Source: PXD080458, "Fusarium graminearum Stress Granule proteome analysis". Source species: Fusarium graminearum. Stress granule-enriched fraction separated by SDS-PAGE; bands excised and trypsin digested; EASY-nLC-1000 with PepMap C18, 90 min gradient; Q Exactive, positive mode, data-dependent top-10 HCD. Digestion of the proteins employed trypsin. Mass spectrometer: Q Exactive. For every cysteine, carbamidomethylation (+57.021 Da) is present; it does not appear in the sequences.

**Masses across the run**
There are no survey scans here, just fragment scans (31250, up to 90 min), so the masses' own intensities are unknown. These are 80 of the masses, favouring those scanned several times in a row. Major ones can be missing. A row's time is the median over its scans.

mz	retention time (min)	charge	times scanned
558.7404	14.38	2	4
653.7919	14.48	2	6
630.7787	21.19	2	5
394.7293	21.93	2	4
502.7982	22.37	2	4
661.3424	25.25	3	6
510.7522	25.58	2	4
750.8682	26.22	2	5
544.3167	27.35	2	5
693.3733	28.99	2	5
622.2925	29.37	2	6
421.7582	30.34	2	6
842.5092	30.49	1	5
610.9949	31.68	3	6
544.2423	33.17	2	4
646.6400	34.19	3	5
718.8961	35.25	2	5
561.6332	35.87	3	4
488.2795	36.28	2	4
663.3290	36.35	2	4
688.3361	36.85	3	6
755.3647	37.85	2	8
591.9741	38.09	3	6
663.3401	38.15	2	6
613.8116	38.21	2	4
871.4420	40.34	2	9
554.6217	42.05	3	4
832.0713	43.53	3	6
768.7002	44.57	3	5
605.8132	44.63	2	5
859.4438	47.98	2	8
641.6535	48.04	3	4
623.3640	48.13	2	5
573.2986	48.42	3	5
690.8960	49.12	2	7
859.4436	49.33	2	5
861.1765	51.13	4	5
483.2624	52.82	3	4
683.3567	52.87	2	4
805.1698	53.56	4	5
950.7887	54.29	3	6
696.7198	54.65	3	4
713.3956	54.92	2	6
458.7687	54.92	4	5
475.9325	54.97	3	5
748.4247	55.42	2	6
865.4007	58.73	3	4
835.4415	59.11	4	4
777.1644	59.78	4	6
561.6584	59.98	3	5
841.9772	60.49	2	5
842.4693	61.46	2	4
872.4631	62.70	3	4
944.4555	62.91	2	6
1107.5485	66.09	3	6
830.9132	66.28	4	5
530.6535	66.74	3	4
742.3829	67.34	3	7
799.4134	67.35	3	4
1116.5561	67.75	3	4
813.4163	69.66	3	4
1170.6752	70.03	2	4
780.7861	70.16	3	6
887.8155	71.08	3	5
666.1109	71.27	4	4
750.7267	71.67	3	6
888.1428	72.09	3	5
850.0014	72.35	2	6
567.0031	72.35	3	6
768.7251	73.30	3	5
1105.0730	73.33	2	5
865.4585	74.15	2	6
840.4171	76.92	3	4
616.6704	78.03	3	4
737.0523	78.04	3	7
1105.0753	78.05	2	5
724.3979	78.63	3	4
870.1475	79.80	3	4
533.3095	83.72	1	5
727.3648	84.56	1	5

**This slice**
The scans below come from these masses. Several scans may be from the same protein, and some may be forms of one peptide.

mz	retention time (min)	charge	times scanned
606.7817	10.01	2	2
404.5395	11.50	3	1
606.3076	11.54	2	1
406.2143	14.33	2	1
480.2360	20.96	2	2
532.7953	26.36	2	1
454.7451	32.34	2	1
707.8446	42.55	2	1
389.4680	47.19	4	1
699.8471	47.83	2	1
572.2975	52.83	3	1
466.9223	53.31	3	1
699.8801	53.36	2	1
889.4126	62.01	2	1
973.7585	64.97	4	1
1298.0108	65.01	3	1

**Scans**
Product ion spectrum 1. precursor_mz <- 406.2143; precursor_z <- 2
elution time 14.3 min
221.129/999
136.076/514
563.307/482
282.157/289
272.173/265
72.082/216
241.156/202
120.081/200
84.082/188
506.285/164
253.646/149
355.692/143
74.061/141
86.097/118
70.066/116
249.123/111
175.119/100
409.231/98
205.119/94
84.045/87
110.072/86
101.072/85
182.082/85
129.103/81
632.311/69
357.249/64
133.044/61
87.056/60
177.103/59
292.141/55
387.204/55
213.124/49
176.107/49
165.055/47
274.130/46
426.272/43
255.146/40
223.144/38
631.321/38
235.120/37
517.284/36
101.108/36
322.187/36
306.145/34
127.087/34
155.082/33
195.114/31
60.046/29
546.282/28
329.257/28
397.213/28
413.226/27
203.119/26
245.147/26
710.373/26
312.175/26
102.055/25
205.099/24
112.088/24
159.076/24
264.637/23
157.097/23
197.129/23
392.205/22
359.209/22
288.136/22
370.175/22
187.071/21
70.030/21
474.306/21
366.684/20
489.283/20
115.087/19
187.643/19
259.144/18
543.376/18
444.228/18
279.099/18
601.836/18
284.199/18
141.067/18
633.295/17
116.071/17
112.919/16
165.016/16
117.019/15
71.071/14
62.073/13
Fragment ions:
ion	m/z
y1	175.119
y2	272.173
y3	409.231
y4	506.285
y4²⁺	253.646
y5	563.307
y5²⁺	282.157
y6	710.373
y6²⁺	355.692
b2	249.123
b3	306.145
y2-NH3	255.146
y3-NH3	392.205
y5-NH3	546.282
b3-H2O	288.136
a1	74.061
a2	221.129
prec-H2O²⁺	397.213
internal GP-CO	127.087
internal GP	155.082
internal FG-CO	177.103
internal FG	205.099
internal PH	235.120
internal GPH	292.141
P immonium	70.066
H immonium	110.072
R-NH3 immonium	112.088
F immonium	120.081
Candidates, best first:
1. TFGPHPR, probability 99%
Source protein: Large ribosomal subunit protein uL4m (FUG_LOCUS237197, A0A4U9ELW6, Gibberella zeae)

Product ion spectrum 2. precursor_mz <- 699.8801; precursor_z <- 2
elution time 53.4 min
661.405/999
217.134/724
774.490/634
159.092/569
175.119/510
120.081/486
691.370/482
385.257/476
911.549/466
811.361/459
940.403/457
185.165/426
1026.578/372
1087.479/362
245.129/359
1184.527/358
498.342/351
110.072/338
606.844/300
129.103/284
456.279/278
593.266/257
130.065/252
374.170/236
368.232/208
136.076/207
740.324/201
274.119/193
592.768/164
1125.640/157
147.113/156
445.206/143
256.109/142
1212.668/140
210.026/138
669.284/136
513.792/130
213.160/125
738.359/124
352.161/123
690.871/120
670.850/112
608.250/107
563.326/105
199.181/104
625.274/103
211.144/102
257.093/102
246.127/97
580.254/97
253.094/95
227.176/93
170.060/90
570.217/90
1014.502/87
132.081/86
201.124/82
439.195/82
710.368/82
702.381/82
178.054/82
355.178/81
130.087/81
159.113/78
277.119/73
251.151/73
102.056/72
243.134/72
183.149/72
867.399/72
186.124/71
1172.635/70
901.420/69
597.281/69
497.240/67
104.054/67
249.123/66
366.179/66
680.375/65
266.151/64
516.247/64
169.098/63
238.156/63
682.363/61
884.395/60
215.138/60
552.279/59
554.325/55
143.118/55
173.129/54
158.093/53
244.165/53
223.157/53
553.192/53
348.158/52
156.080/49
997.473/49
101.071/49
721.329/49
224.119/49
Fragment ions:
ion	m/z
y1	175.119
y3	385.257
y4	498.342
y5	661.405
y6	774.490
y7	911.549
y7²⁺	456.279
y8	1026.578
y8²⁺	513.792
y9	1125.640
y9²⁺	563.326
y10	1212.668
y10²⁺	606.844
b2	274.119
b5	625.274
b6	738.359
b7	901.420
b8	1014.502
y1-NH3	158.093
y3-NH3	368.232
y9-H2O²⁺	554.325
b2-H2O	256.109
b3-H2O	355.178
a2	246.127
a5	597.281
a6	710.368
prec-H2O²⁺	690.871
prec-NH3²⁺	691.370
internal LP-CO	183.149
internal LP	211.144
internal HL-CO	223.157
internal HL	251.151
internal DH	253.094
internal VDH	352.161
internal DHL	366.179
internal SVDH	439.195
H immonium	110.072
Y immonium	136.076
W immonium	159.092
Candidates, best first:
1. WSVDHLYLPLR, probability 99%
Source protein: Large ribosomal subunit protein uL4m (FUG_LOCUS237197, A0A4U9ELW6, Gibberella zeae)

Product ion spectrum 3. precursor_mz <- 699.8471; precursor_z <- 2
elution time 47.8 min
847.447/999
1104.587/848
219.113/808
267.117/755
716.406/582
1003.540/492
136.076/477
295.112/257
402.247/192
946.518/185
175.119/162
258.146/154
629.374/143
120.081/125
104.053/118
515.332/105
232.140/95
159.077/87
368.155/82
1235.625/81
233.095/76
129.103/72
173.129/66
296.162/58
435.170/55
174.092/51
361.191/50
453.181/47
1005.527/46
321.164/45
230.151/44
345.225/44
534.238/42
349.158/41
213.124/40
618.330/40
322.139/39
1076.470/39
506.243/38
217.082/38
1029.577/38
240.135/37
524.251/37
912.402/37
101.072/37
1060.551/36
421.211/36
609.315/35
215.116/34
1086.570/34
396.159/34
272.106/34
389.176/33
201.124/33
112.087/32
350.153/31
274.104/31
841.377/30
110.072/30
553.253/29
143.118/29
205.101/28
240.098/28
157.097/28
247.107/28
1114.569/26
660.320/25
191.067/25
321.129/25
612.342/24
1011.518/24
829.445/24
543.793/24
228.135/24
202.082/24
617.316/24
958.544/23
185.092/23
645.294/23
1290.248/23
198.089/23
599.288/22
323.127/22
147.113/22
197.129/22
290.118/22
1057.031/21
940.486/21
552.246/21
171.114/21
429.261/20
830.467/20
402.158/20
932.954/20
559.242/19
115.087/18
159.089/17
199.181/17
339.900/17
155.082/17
Fragment ions:
ion	m/z
y1	175.119
y2	232.140
y3	345.225
y4	402.247
y5	515.332
y6	629.374
y7	716.406
y8	847.447
y9	946.518
y10	1003.540
y11	1104.587
y12	1235.625
b2	295.112
b3	396.159
b4	453.181
b5	552.246
y2-NH3	215.116
y6-NH3	612.342
y11-H2O	1086.570
y11-H2O²⁺	543.793
y12-H2O²⁺	609.315
b4-H2O	435.170
b5-H2O	534.238
a2	267.117
a5	524.251
internal GV-CO	129.103
internal LG-CO	143.118
internal GV	157.097
internal TG	159.077
internal LG	171.114
internal SN	202.082
internal MT-CO	205.101
internal NL	228.135
internal MT	233.095
internal TGV-H2O	240.135
internal TGV	258.146
internal MTG-H2O	272.106
internal MTG	290.118
M immonium	104.053
R-NH3 immonium	112.087
Y immonium	136.076
Candidates, best first:
1. YMTGVMSNLGLGR, probability 99%
Source protein: Large ribosomal subunit protein uL4m (FUG_LOCUS237197, A0A4U9ELW6, Gibberella zeae)

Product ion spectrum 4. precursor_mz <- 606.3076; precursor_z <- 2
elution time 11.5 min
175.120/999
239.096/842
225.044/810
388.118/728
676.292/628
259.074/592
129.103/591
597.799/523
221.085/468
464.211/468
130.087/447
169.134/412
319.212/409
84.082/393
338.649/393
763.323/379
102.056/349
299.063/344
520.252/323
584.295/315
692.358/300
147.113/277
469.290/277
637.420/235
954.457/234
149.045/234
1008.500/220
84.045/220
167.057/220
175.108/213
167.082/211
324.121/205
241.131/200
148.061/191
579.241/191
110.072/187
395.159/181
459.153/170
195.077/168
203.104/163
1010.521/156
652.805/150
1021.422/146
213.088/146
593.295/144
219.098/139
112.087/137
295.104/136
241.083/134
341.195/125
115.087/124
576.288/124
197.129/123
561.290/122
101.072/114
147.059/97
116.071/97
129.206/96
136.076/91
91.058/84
Fragment ions:
ion	m/z
y1	175.120
y5	593.295
y6	692.358
y8	954.457
b4	520.252
b2-NH3	241.131
prec-NH3²⁺	597.799
H immonium	110.072
R-NH3 immonium	112.087
Candidates, best first:
1. TRFDVHGSHR, probability 90%
Source protein: Large ribosomal subunit protein uL4m (FUG_LOCUS237197, A0A4U9ELW6, Gibberella zeae)

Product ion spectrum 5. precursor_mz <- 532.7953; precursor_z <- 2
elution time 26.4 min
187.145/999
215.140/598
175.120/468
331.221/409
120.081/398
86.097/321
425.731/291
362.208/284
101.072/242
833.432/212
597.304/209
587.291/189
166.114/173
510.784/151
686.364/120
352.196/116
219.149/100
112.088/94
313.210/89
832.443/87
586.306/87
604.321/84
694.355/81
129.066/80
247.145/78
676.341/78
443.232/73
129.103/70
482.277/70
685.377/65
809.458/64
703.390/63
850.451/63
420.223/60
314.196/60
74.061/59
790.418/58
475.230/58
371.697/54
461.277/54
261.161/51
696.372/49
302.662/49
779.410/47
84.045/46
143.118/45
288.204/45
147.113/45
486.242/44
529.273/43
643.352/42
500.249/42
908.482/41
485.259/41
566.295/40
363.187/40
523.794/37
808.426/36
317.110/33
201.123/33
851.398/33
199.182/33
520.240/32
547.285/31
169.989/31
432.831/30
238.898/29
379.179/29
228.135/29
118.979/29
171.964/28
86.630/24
Fragment ions:
ion	m/z
y1	175.120
y2	331.221
y5	604.321
y5²⁺	302.662
y6	703.390
y6²⁺	352.196
y7	850.451
y7²⁺	425.731
y8²⁺	482.277
b2	215.140
b3	362.208
b4	461.277
y2-H2O	313.210
y2-NH3	314.196
y4-H2O	485.259
y4-NH3	486.242
y5-H2O	586.306
y5-NH3	587.291
y6-H2O	685.377
y6-NH3	686.364
y7-H2O	832.443
y7-NH3	833.432
a1	74.061
a2	187.145
prec-H2O²⁺	523.794
internal VT	201.123
internal FV-CO	219.149
internal FV	247.145
internal LF	261.161
L/I immonium	86.097
R-NH3 immonium	112.088
F immonium	120.081
Candidates, best first:
1. TLFVTGDRR, probability 99%
Source protein: Large ribosomal subunit protein uL4m (FUG_LOCUS237197, A0A4U9ELW6, Gibberella zeae)

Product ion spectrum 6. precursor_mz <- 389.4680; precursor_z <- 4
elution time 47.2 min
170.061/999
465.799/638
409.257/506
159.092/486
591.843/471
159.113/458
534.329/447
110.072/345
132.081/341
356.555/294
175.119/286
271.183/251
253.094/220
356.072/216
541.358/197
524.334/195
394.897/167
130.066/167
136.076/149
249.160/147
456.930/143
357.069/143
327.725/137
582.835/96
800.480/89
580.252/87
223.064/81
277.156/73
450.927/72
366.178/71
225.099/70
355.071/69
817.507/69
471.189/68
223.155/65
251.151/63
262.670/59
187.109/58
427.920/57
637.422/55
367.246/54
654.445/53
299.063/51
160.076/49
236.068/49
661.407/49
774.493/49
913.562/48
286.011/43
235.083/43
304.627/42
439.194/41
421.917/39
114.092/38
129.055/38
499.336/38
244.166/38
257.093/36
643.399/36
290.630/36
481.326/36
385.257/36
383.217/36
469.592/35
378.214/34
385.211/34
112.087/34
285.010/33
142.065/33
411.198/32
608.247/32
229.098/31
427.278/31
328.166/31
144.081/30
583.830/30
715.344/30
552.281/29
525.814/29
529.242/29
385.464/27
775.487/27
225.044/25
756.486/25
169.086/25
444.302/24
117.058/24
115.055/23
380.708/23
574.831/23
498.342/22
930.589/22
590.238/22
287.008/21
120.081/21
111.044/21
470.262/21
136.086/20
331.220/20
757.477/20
Relative to scan 2, the neutral mass is about 156.10 Da heavier. Shared peaks include that scan's y1. Moved by the same mass, divided by the ion's charge: scan 2's y3 to 541.358 (y4 here), y4 to 654.445 (y5 here), y5 to 817.507 (y6 here), y6 to 930.589 (y7 here), y7²⁺ to 534.329 (y8²⁺ here).
Fragment ions:
ion	m/z
y1	175.119
y2	331.220
y3	444.302
y4	541.358
y4²⁺	271.183
y5	654.445
y5²⁺	327.725
y6	817.507
y6²⁺	409.257
y7	930.589
y7²⁺	465.799
y8²⁺	534.329
y8³⁺	356.555
y9²⁺	591.843
y9³⁺	394.897
y10³⁺	427.920
y11³⁺	456.930
y3-NH3	427.278
y4-NH3	524.334
y4-NH3²⁺	262.670
y5-NH3	637.422
y6-NH3	800.480
y7-NH3	913.562
y8-NH3²⁺	525.814
y9-H2O²⁺	582.835
prec-NH3⁴⁺	385.211
internal SV-CO	159.113
internal SV	187.109
internal HL-CO	223.155
internal DH-CO	225.099
internal LY-CO	249.160
internal HL	251.151
internal DH	253.094
internal LY	277.156
internal DHL	366.178
internal PLR	367.246
internal SVDH	439.194
internal DHLY	529.242
H immonium	110.072
R-NH3 immonium	112.087
Y immonium	136.076
W immonium	159.092
prec-NH3⁴⁺ M+1	385.464
Candidates, best first:
1. WSVDHLYLPLRR, probability 99%
Source protein: Large ribosomal subunit protein uL4m (FUG_LOCUS237197, A0A4U9ELW6, Gibberella zeae)

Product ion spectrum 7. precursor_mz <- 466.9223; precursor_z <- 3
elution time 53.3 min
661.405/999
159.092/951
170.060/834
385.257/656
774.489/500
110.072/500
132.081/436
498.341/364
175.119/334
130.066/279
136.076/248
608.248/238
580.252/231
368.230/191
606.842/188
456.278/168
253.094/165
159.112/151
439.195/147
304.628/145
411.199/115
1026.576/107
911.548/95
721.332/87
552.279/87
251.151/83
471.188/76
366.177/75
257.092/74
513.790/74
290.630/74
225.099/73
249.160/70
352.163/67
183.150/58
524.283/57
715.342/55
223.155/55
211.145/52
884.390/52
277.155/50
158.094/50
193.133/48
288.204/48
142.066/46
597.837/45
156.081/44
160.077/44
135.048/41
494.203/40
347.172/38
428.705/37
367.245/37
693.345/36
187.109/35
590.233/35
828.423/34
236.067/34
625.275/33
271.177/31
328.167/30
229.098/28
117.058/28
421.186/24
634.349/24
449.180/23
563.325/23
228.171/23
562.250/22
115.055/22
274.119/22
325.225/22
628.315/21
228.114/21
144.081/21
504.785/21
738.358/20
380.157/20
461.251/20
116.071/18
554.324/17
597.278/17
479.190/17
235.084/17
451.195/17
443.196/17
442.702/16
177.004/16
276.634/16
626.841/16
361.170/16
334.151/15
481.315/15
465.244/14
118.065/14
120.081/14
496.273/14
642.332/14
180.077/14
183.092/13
The same neutral mass as scan 2, in a different charge state and at about the same time. The peaks in common include scan 2's y5, y6, y7, y7²⁺, y8, y8²⁺, y9²⁺ and y10²⁺.
Fragment ions:
ion	m/z
y1	175.119
y2	288.204
y3	385.257
y3²⁺	193.133
y4	498.341
y5	661.405
y6	774.489
y7	911.548
y7²⁺	456.278
y8	1026.576
y8²⁺	513.790
y9²⁺	563.325
y10²⁺	606.842
b2	274.119
b5	625.275
b6	738.358
y1-NH3	158.094
y2-NH3	271.177
y3-H2O	367.245
y3-NH3	368.230
y4-NH3	481.315
y8-H2O²⁺	504.785
y9-H2O²⁺	554.324
y10-H2O²⁺	597.837
a5	597.278
prec-NH3³⁺	461.251
internal SV-CO	159.112
internal LP-CO	183.150
internal SV	187.109
internal LP	211.145
internal HL-CO	223.155
internal DH-CO	225.099
internal LY-CO	249.160
internal HL	251.151
internal DH	253.094
internal LY	277.155
internal VDH	352.163
internal DHL	366.177
internal SVDH	439.195
internal VDHL	465.244
H immonium	110.072
Y immonium	136.076
W immonium	159.092
Candidates, best first:
1. WSVDHLYLPLR, probability 99%
Source protein: Large ribosomal subunit protein uL4m (FUG_LOCUS237197, A0A4U9ELW6, Gibberella zeae)

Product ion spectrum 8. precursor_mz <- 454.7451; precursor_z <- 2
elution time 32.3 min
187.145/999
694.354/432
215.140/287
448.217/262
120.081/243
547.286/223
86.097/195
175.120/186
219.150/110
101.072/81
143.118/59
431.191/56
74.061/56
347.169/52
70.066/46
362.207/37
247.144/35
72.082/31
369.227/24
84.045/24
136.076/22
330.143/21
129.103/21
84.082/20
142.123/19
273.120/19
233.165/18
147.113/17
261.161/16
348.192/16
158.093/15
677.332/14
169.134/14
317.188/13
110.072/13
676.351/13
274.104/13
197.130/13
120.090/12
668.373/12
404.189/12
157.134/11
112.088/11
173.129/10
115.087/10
Compared with scan 5, this peptide measures about 156.10 Da lighter. The peaks in common include scan 5's b2, b3 and y1. Moved by the same mass: scan 5's y5 to 448.217 (y4 here), y6 to 547.286 (y5 here), y7 to 694.354 (y6 here).
Fragment ions:
ion	m/z
y1	175.120
y3	347.169
y4	448.217
y5	547.286
y6	694.354
b2	215.140
b3	362.207
y1-NH3	158.093
y2-NH3	273.120
y3-NH3	330.143
y4-NH3	431.191
y6-NH3	677.332
b2-H2O	197.130
a1	74.061
a2	187.145
internal FV-CO	219.150
internal LF-CO	233.165
internal FV	247.144
internal LF	261.161
internal TGD	274.104
internal FVT	348.192
V immonium	72.082
L/I immonium	86.097
R-NH3 immonium	112.088
F immonium	120.081
Candidates, best first:
1. TLFVTGDR, probability 99%
Source protein: Large ribosomal subunit protein uL4m (FUG_LOCUS237197, A0A4U9ELW6, Gibberella zeae)

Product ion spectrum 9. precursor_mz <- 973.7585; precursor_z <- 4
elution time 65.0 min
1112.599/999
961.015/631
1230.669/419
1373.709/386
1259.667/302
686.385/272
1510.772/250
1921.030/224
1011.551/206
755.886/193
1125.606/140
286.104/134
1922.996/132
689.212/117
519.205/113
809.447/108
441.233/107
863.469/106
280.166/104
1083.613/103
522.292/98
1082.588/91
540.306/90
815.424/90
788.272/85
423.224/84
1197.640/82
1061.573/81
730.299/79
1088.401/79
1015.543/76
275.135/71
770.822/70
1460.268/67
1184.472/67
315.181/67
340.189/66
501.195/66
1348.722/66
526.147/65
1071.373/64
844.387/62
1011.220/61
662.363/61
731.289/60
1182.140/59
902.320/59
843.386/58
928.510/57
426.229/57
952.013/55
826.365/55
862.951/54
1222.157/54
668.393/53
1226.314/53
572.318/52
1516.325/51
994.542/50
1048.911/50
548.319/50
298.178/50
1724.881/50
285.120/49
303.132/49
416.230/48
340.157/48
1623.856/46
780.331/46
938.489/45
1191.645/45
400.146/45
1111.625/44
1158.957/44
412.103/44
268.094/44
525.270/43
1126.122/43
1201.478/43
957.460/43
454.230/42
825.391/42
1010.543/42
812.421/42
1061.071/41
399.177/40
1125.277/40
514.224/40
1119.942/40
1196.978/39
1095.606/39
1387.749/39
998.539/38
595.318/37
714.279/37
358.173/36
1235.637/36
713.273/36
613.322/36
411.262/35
Fragment ions:
ion	m/z
y6	686.385
y7	815.424
y8	928.510
y9	1015.543
y10	1112.599
y11	1259.667
y12	1373.709
y13	1510.772
y13²⁺	755.886
y14	1623.856
y14²⁺	812.421
y15	1724.881
y15²⁺	862.951
y17	1921.030
y17²⁺	961.015
y18²⁺	1010.543
y19²⁺	1061.071
y20²⁺	1125.606
y21²⁺	1182.140
y22²⁺	1230.669
y23³⁺	863.469
y24²⁺	1387.749
y27²⁺	1516.325
y27³⁺	1011.220
y28³⁺	1048.911
y29³⁺	1082.588
y30³⁺	1125.277
y31³⁺	1158.957
b5	519.205
b22²⁺	1191.645
b33³⁺	1196.978
y17-H2O²⁺	952.013
y22-NH3²⁺	1222.157
b3-H2O	286.104
b4-H2O	400.146
b5-H2O	501.195
b7-H2O	730.299
b7-NH3	731.289
b8-H2O	843.386
b9-NH3	957.460
internal TVP-H2O	280.166
internal TSN-H2O	285.120
internal TVP	298.178
internal TSN	303.132
internal WK	315.181
internal PIE	340.189
internal HNF	399.177
internal PVTI	411.262
internal PIET	441.233
internal PIETV	540.306
internal PVTIH	548.319
internal PVTIHN	662.363
b8-H2O M+1	844.387
y27³⁺ M+1	1011.551
y19²⁺ M+1	1061.573
Candidates, best first:
1. DTSNTQTILGSWKPIETVPVTIHNFPSLEPTALER, probability 99%
Source protein: Large ribosomal subunit protein uL4m (FUG_LOCUS237197, A0A4U9ELW6, Gibberella zeae)

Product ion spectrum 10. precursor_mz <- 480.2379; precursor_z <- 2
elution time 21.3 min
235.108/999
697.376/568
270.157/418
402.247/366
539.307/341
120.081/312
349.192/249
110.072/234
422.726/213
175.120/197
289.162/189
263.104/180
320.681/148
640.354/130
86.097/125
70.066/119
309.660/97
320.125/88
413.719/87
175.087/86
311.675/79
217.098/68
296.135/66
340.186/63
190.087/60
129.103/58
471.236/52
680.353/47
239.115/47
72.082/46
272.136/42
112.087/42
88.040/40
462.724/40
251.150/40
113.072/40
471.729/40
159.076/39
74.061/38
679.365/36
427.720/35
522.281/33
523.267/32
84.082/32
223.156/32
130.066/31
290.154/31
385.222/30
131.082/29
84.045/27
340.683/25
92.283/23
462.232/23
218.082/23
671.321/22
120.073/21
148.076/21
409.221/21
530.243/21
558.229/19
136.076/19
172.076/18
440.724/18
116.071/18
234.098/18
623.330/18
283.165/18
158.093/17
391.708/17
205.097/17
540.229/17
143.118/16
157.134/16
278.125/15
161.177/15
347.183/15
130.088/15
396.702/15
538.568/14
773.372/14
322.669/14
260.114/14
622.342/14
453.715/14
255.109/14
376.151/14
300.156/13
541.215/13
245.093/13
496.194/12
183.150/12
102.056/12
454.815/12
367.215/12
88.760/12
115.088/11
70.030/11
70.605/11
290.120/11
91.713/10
Fragment ions:
ion	m/z
y1	175.120
y2	289.162
y3	402.247
y4	539.307
y4²⁺	270.157
y5	640.354
y5²⁺	320.681
y6	697.376
y6²⁺	349.192
y7²⁺	422.726
b2	263.104
b3	320.125
b5	558.229
b6	671.321
y1-NH3	158.093
y2-NH3	272.136
y3-NH3	385.222
y4-NH3	522.281
y5-H2O	622.342
y5-NH3	623.330
y5-H2O²⁺	311.675
y6-H2O	679.365
y6-NH3	680.353
y6-H2O²⁺	340.186
y7-H2O²⁺	413.719
b2-H2O	245.093
a1	88.040
a2	235.108
prec-H2O²⁺	471.236
prec-NH3²⁺	471.729
internal GT-CO	131.082
internal GT	159.076
internal FG	205.097
internal HL-CO	223.156
internal TH	239.115
internal HL	251.150
internal GTH-H2O	278.125
internal GTH	296.135
internal GTHL	409.221
T immonium	74.061
L/I immonium	86.097
H immonium	110.072
R-NH3 immonium	112.087
F immonium	120.081
Candidates, best first:
1. DFGTHLNR, probability 99%
Source protein: Large ribosomal subunit protein uL4m (FUG_LOCUS237197, A0A4U9ELW6, Gibberella zeae)

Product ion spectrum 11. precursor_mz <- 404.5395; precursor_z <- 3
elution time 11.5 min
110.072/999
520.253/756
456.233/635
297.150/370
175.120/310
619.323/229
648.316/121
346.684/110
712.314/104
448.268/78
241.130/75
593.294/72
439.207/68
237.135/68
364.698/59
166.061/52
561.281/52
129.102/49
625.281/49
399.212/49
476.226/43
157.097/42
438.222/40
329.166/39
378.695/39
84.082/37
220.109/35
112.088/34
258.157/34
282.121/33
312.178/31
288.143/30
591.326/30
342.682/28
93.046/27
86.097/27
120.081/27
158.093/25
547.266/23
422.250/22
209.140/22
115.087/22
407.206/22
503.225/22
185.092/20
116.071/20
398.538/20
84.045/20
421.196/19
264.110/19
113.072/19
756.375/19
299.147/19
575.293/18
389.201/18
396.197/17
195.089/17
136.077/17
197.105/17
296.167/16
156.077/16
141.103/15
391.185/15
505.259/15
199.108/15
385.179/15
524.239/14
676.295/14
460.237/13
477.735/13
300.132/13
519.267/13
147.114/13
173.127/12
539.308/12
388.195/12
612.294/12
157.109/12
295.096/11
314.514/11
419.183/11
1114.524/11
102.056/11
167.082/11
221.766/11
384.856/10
The same neutral mass as scan 4, in a different charge state and at about the same time. Shared peaks include that scan's b4, y1 and y5.
Fragment ions:
ion	m/z
y1	175.120
y2	312.178
y3	399.212
y4	456.233
y5	593.294
y5²⁺	297.150
y6²⁺	346.684
y8²⁺	477.735
b2	258.157
b4	520.253
b5	619.323
b6	756.375
b6²⁺	378.695
b7²⁺	407.206
y1-H2O	157.109
y1-NH3	158.093
y4-H2O	438.222
y4-NH3	439.207
y4-NH3²⁺	220.109
y5-H2O²⁺	288.143
y9-NH3²⁺	547.266
b2-NH3	241.130
b4-NH3	503.225
a5	591.326
prec-H2O³⁺	398.538
internal HG	195.089
internal VH-CO	209.140
internal VH	237.135
internal HGS-H2O	264.110
internal HGS	282.121
internal HGSH	419.183
H immonium	110.072
R-NH3 immonium	112.088
F immonium	120.081
Candidates, best first:
1. TRFDVHGSHR, probability 99%
Source protein: Large ribosomal subunit protein uL4m (FUG_LOCUS237197, A0A4U9ELW6, Gibberella zeae)

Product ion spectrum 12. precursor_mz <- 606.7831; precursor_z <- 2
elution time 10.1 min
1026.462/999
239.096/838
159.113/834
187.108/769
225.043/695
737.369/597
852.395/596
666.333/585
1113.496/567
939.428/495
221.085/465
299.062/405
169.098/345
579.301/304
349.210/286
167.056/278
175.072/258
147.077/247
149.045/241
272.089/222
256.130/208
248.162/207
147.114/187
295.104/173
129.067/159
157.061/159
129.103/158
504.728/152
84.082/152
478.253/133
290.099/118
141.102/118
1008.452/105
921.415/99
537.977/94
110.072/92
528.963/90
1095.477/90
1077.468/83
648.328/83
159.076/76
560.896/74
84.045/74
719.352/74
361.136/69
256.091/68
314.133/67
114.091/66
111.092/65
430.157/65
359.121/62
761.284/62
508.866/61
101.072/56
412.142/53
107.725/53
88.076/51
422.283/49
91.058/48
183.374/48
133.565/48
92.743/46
Fragment ions:
ion	m/z
y1	147.114
y2	248.162
y3	349.210
y4	478.253
y5	579.301
y6	666.333
y7	737.369
y8	852.395
y9	939.428
y10	1026.462
y11	1113.496
b2	187.108
y1-H2O	129.103
y6-H2O	648.328
y9-H2O	921.415
y10-H2O	1008.452
y10-H2O²⁺	504.728
y11-H2O	1095.477
b2-H2O	169.098
b3-H2O	256.130
a2	159.113
internal SS-CO	147.077
internal SS-H2O	157.061
internal AS	159.076
internal SS	175.072
internal SSD-H2O	272.089
internal SSD	290.099
internal SSDA	361.136
E-H2O immonium	84.045
K-NH3 immonium	84.082
Candidates, best first:
1. VSSSDASTETTK, probability 99%
Source protein: Large ribosomal subunit protein uL4m (FUG_LOCUS237197, A0A4U9ELW6, Gibberella zeae)

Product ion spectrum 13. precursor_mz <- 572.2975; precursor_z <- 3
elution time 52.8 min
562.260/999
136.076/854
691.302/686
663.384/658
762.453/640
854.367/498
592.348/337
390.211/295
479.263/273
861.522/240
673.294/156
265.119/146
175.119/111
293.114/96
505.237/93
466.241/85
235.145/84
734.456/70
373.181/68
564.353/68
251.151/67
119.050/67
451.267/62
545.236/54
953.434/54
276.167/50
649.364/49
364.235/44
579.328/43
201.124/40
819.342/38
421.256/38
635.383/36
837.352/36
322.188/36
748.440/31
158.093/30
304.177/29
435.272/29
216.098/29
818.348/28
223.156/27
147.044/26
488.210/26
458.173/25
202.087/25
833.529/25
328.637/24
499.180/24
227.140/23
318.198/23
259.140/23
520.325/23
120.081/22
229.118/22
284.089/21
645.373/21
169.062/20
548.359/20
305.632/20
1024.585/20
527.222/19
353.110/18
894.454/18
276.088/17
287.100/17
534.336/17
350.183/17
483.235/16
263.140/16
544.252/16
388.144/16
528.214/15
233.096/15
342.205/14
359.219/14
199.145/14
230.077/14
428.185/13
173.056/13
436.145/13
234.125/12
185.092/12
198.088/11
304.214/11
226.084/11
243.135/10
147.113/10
Fragment ions:
ion	m/z
y1	175.119
y2	276.167
y3	390.211
y4	505.237
y5	562.260
y6	691.302
y7	854.367
y8	953.434
b2	229.118
b3	342.205
b4	479.263
b5	592.348
b6	663.384
b7	762.453
b8	861.522
b9	1024.585
y1-NH3	158.093
y2-NH3	259.140
y3-NH3	373.181
y4-NH3	488.210
y5-H2O	544.252
y5-NH3	545.236
y6-H2O	673.294
b6-H2O	645.373
a2	201.124
a4	451.267
a5	564.353
a7	734.456
a8	833.529
internal GD	173.056
internal NT-H2O	198.088
internal VV	199.145
internal NT	216.098
internal LH-CO	223.156
internal DN	230.077
internal VY-CO	235.145
internal LH	251.151
internal VY	263.140
internal YE-CO	265.119
internal GDN	287.100
internal YE	293.114
internal HLA	322.188
internal LLH	364.235
internal GDNT	388.144
internal HLAV	421.256
internal LHLA	435.272
Y immonium	136.076
Candidates, best first:
1. DLLHLAVVYEGDNTR, probability 99%
Source protein: Large ribosomal subunit protein uL4m (FUG_LOCUS237197, A0A4U9ELW6, Gibberella zeae)

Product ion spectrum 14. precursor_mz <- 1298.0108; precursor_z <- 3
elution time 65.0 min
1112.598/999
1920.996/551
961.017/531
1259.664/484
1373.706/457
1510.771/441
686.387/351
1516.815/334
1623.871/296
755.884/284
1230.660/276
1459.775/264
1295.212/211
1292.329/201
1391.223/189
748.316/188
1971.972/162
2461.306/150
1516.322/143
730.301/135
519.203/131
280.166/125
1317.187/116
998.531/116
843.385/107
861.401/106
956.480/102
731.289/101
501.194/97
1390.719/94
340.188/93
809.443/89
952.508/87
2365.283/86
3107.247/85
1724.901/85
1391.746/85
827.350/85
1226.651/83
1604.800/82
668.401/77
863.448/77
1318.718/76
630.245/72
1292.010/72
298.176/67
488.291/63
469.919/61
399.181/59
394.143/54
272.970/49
Same neutral mass as scan 9, in a different charge state and at about the same time. Shared peaks include that scan's y13, y13²⁺, y14, y15, y17, y17²⁺, y22²⁺ and y27²⁺.
Fragment ions:
ion	m/z
y4	488.291
y6	686.387
y10	1112.598
y11	1259.664
y12	1373.706
y13	1510.771
y13²⁺	755.884
y14	1623.871
y15	1724.901
y17	1920.996
y17²⁺	961.017
y22²⁺	1230.660
y26²⁺	1459.775
y27²⁺	1516.322
b5	519.203
b7	748.316
b8	861.401
b18	1971.972
b24²⁺	1317.187
b25²⁺	1390.719
y9-NH3	998.531
y17-NH3²⁺	952.508
b5-H2O	501.194
b6-NH3	630.245
b7-H2O	730.301
b7-NH3	731.289
b8-H2O	843.385
b9-H2O	956.480
prec-H2O³⁺	1292.010
prec-NH3³⁺	1292.329
internal TVP-H2O	280.166
internal TVP	298.176
internal PIE	340.188
internal HNF	399.181
b25²⁺ M+1	1391.223
y27²⁺ M+1	1516.815
Candidates, best first:
1. DTSNTQTILGSWKPIETVPVTIHNFPSLEPTALER, probability 90%
Source protein: Large ribosomal subunit protein uL4m (FUG_LOCUS237197, A0A4U9ELW6, Gibberella zeae)

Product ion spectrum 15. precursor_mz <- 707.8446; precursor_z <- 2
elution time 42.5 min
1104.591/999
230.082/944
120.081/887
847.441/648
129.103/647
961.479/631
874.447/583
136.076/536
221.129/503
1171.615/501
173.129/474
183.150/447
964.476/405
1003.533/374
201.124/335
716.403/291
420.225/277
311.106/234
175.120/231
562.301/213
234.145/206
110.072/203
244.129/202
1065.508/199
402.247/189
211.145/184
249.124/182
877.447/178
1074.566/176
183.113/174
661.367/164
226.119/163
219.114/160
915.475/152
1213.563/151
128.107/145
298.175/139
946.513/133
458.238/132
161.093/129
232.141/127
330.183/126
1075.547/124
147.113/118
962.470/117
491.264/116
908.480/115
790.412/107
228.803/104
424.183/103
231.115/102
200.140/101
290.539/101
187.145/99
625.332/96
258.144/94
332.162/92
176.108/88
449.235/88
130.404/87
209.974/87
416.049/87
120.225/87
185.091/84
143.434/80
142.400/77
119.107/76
Compared with scan 3, this peptide measures about 16.00 Da heavier. Shared peaks include scan 3's y1, y2, y4, y7, y8, y9, y10 and y11. Shifted by that mass: that scan's b2 to 311.106.
Fragment ions:
ion	m/z
y1	175.120
y2	232.141
y4	402.247
y7	716.403
y8	847.441
y9	946.513
y10	1003.533
y11	1104.591
b2	311.106
internal TGV	258.144
Y immonium	136.076
Candidates, best first:
1. YM[+15.9949]TGVMSNLGLGR, probability 99%
Source protein: Large ribosomal subunit protein uL4m (FUG_LOCUS237197, A0A4U9ELW6, Gibberella zeae)
Looks chimeric with: KDPLSPYYYIR (2+, m/z 707.87): b2 244.129, y6 874.447, y7 961.479, b8 964.476, y8 1074.566, y9 1171.615

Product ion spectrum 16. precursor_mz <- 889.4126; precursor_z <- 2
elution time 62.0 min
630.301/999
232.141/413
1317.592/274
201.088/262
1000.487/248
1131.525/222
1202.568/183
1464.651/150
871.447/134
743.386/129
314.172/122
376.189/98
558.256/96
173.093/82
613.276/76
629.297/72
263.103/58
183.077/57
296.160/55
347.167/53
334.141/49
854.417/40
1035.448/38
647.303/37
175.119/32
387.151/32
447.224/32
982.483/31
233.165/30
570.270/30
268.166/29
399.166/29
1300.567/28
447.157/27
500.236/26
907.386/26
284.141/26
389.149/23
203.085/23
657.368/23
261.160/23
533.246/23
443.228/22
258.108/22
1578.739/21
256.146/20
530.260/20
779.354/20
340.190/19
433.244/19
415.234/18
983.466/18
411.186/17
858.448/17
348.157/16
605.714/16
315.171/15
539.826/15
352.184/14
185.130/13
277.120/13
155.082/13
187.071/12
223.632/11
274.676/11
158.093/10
Fragment ions:
ion	m/z
y1	175.119
y2	232.141
y3	347.167
y4	533.246
y5	630.301
y6	743.386
y7	871.447
y8	1000.487
y9	1131.525
y10	1202.568
y11	1317.592
y12	1464.651
b2	201.088
b3	314.172
b6	647.303
b8	907.386
b9	1035.448
y1-NH3	158.093
y5-NH3	613.276
y7-NH3	854.417
y8-H2O	982.483
y8-NH3	983.466
y11-NH3	1300.567
b2-H2O	183.077
b3-H2O	296.160
b4-H2O	443.228
b5-H2O	558.256
b6-H2O	629.297
a2	173.093
internal AL	185.130
internal DA	187.071
internal AM	203.085
internal LF-CO	233.165
internal PW-CO	256.146
internal EQ	258.108
internal LF	261.160
internal FD	263.103
internal PW	284.141
internal FDA	334.141
internal LFD	376.189
internal MEQ	389.149
internal PWD	399.166
internal DAME	447.157
internal ALFD	447.224
Candidates, best first:
1. EALFDAMEQIPWDGR, probability 99%
Source protein: Large ribosomal subunit protein uL4m (FUG_LOCUS237197, A0A4U9ELW6, Gibberella zeae)

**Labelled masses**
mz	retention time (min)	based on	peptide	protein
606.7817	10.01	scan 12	VSSSDASTETTK	Large ribosomal subunit protein uL4m (A0A4U9ELW6)
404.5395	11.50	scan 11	TRFDVHGSHR	Large ribosomal subunit protein uL4m (A0A4U9ELW6)
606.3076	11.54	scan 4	TRFDVHGSHR	Large ribosomal subunit protein uL4m (A0A4U9ELW6)
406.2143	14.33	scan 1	TFGPHPR	Large ribosomal subunit protein uL4m (A0A4U9ELW6)
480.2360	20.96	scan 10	DFGTHLNR	Large ribosomal subunit protein uL4m (A0A4U9ELW6)
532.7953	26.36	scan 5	TLFVTGDRR	Large ribosomal subunit protein uL4m (A0A4U9ELW6)
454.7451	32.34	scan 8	TLFVTGDR	Large ribosomal subunit protein uL4m (A0A4U9ELW6)
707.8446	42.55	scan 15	YM[+15.9949]TGVMSNLGLGR	Large ribosomal subunit protein uL4m (A0A4U9ELW6)
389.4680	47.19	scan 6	WSVDHLYLPLRR	Large ribosomal subunit protein uL4m (A0A4U9ELW6)
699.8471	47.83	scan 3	YMTGVMSNLGLGR	Large ribosomal subunit protein uL4m (A0A4U9ELW6)
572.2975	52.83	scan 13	DLLHLAVVYEGDNTR	Large ribosomal subunit protein uL4m (A0A4U9ELW6)
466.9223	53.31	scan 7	WSVDHLYLPLR	Large ribosomal subunit protein uL4m (A0A4U9ELW6)
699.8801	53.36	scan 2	WSVDHLYLPLR	Large ribosomal subunit protein uL4m (A0A4U9ELW6)
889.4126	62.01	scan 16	EALFDAMEQIPWDGR	Large ribosomal subunit protein uL4m (A0A4U9ELW6)
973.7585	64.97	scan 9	DTSNTQTILGSWKPIETVPVTIHNFPSLEPTALER	Large ribosomal subunit protein uL4m (A0A4U9ELW6)
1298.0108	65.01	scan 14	DTSNTQTILGSWKPIETVPVTIHNFPSLEPTALER	Large ribosomal subunit protein uL4m (A0A4U9ELW6)

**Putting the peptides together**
- Scans 1, 2, 3, 4, 5, 6, 7, 8, 9, 10, 11, 12, 13, 14, 15 and 16: 12 peptides of Large ribosomal subunit protein uL4m (FUG_LOCUS237197, A0A4U9ELW6, Gibberella zeae). These scans cover residues 37-110, 118-127, 154-168, 223-235 and 240-263 of its 322 residues.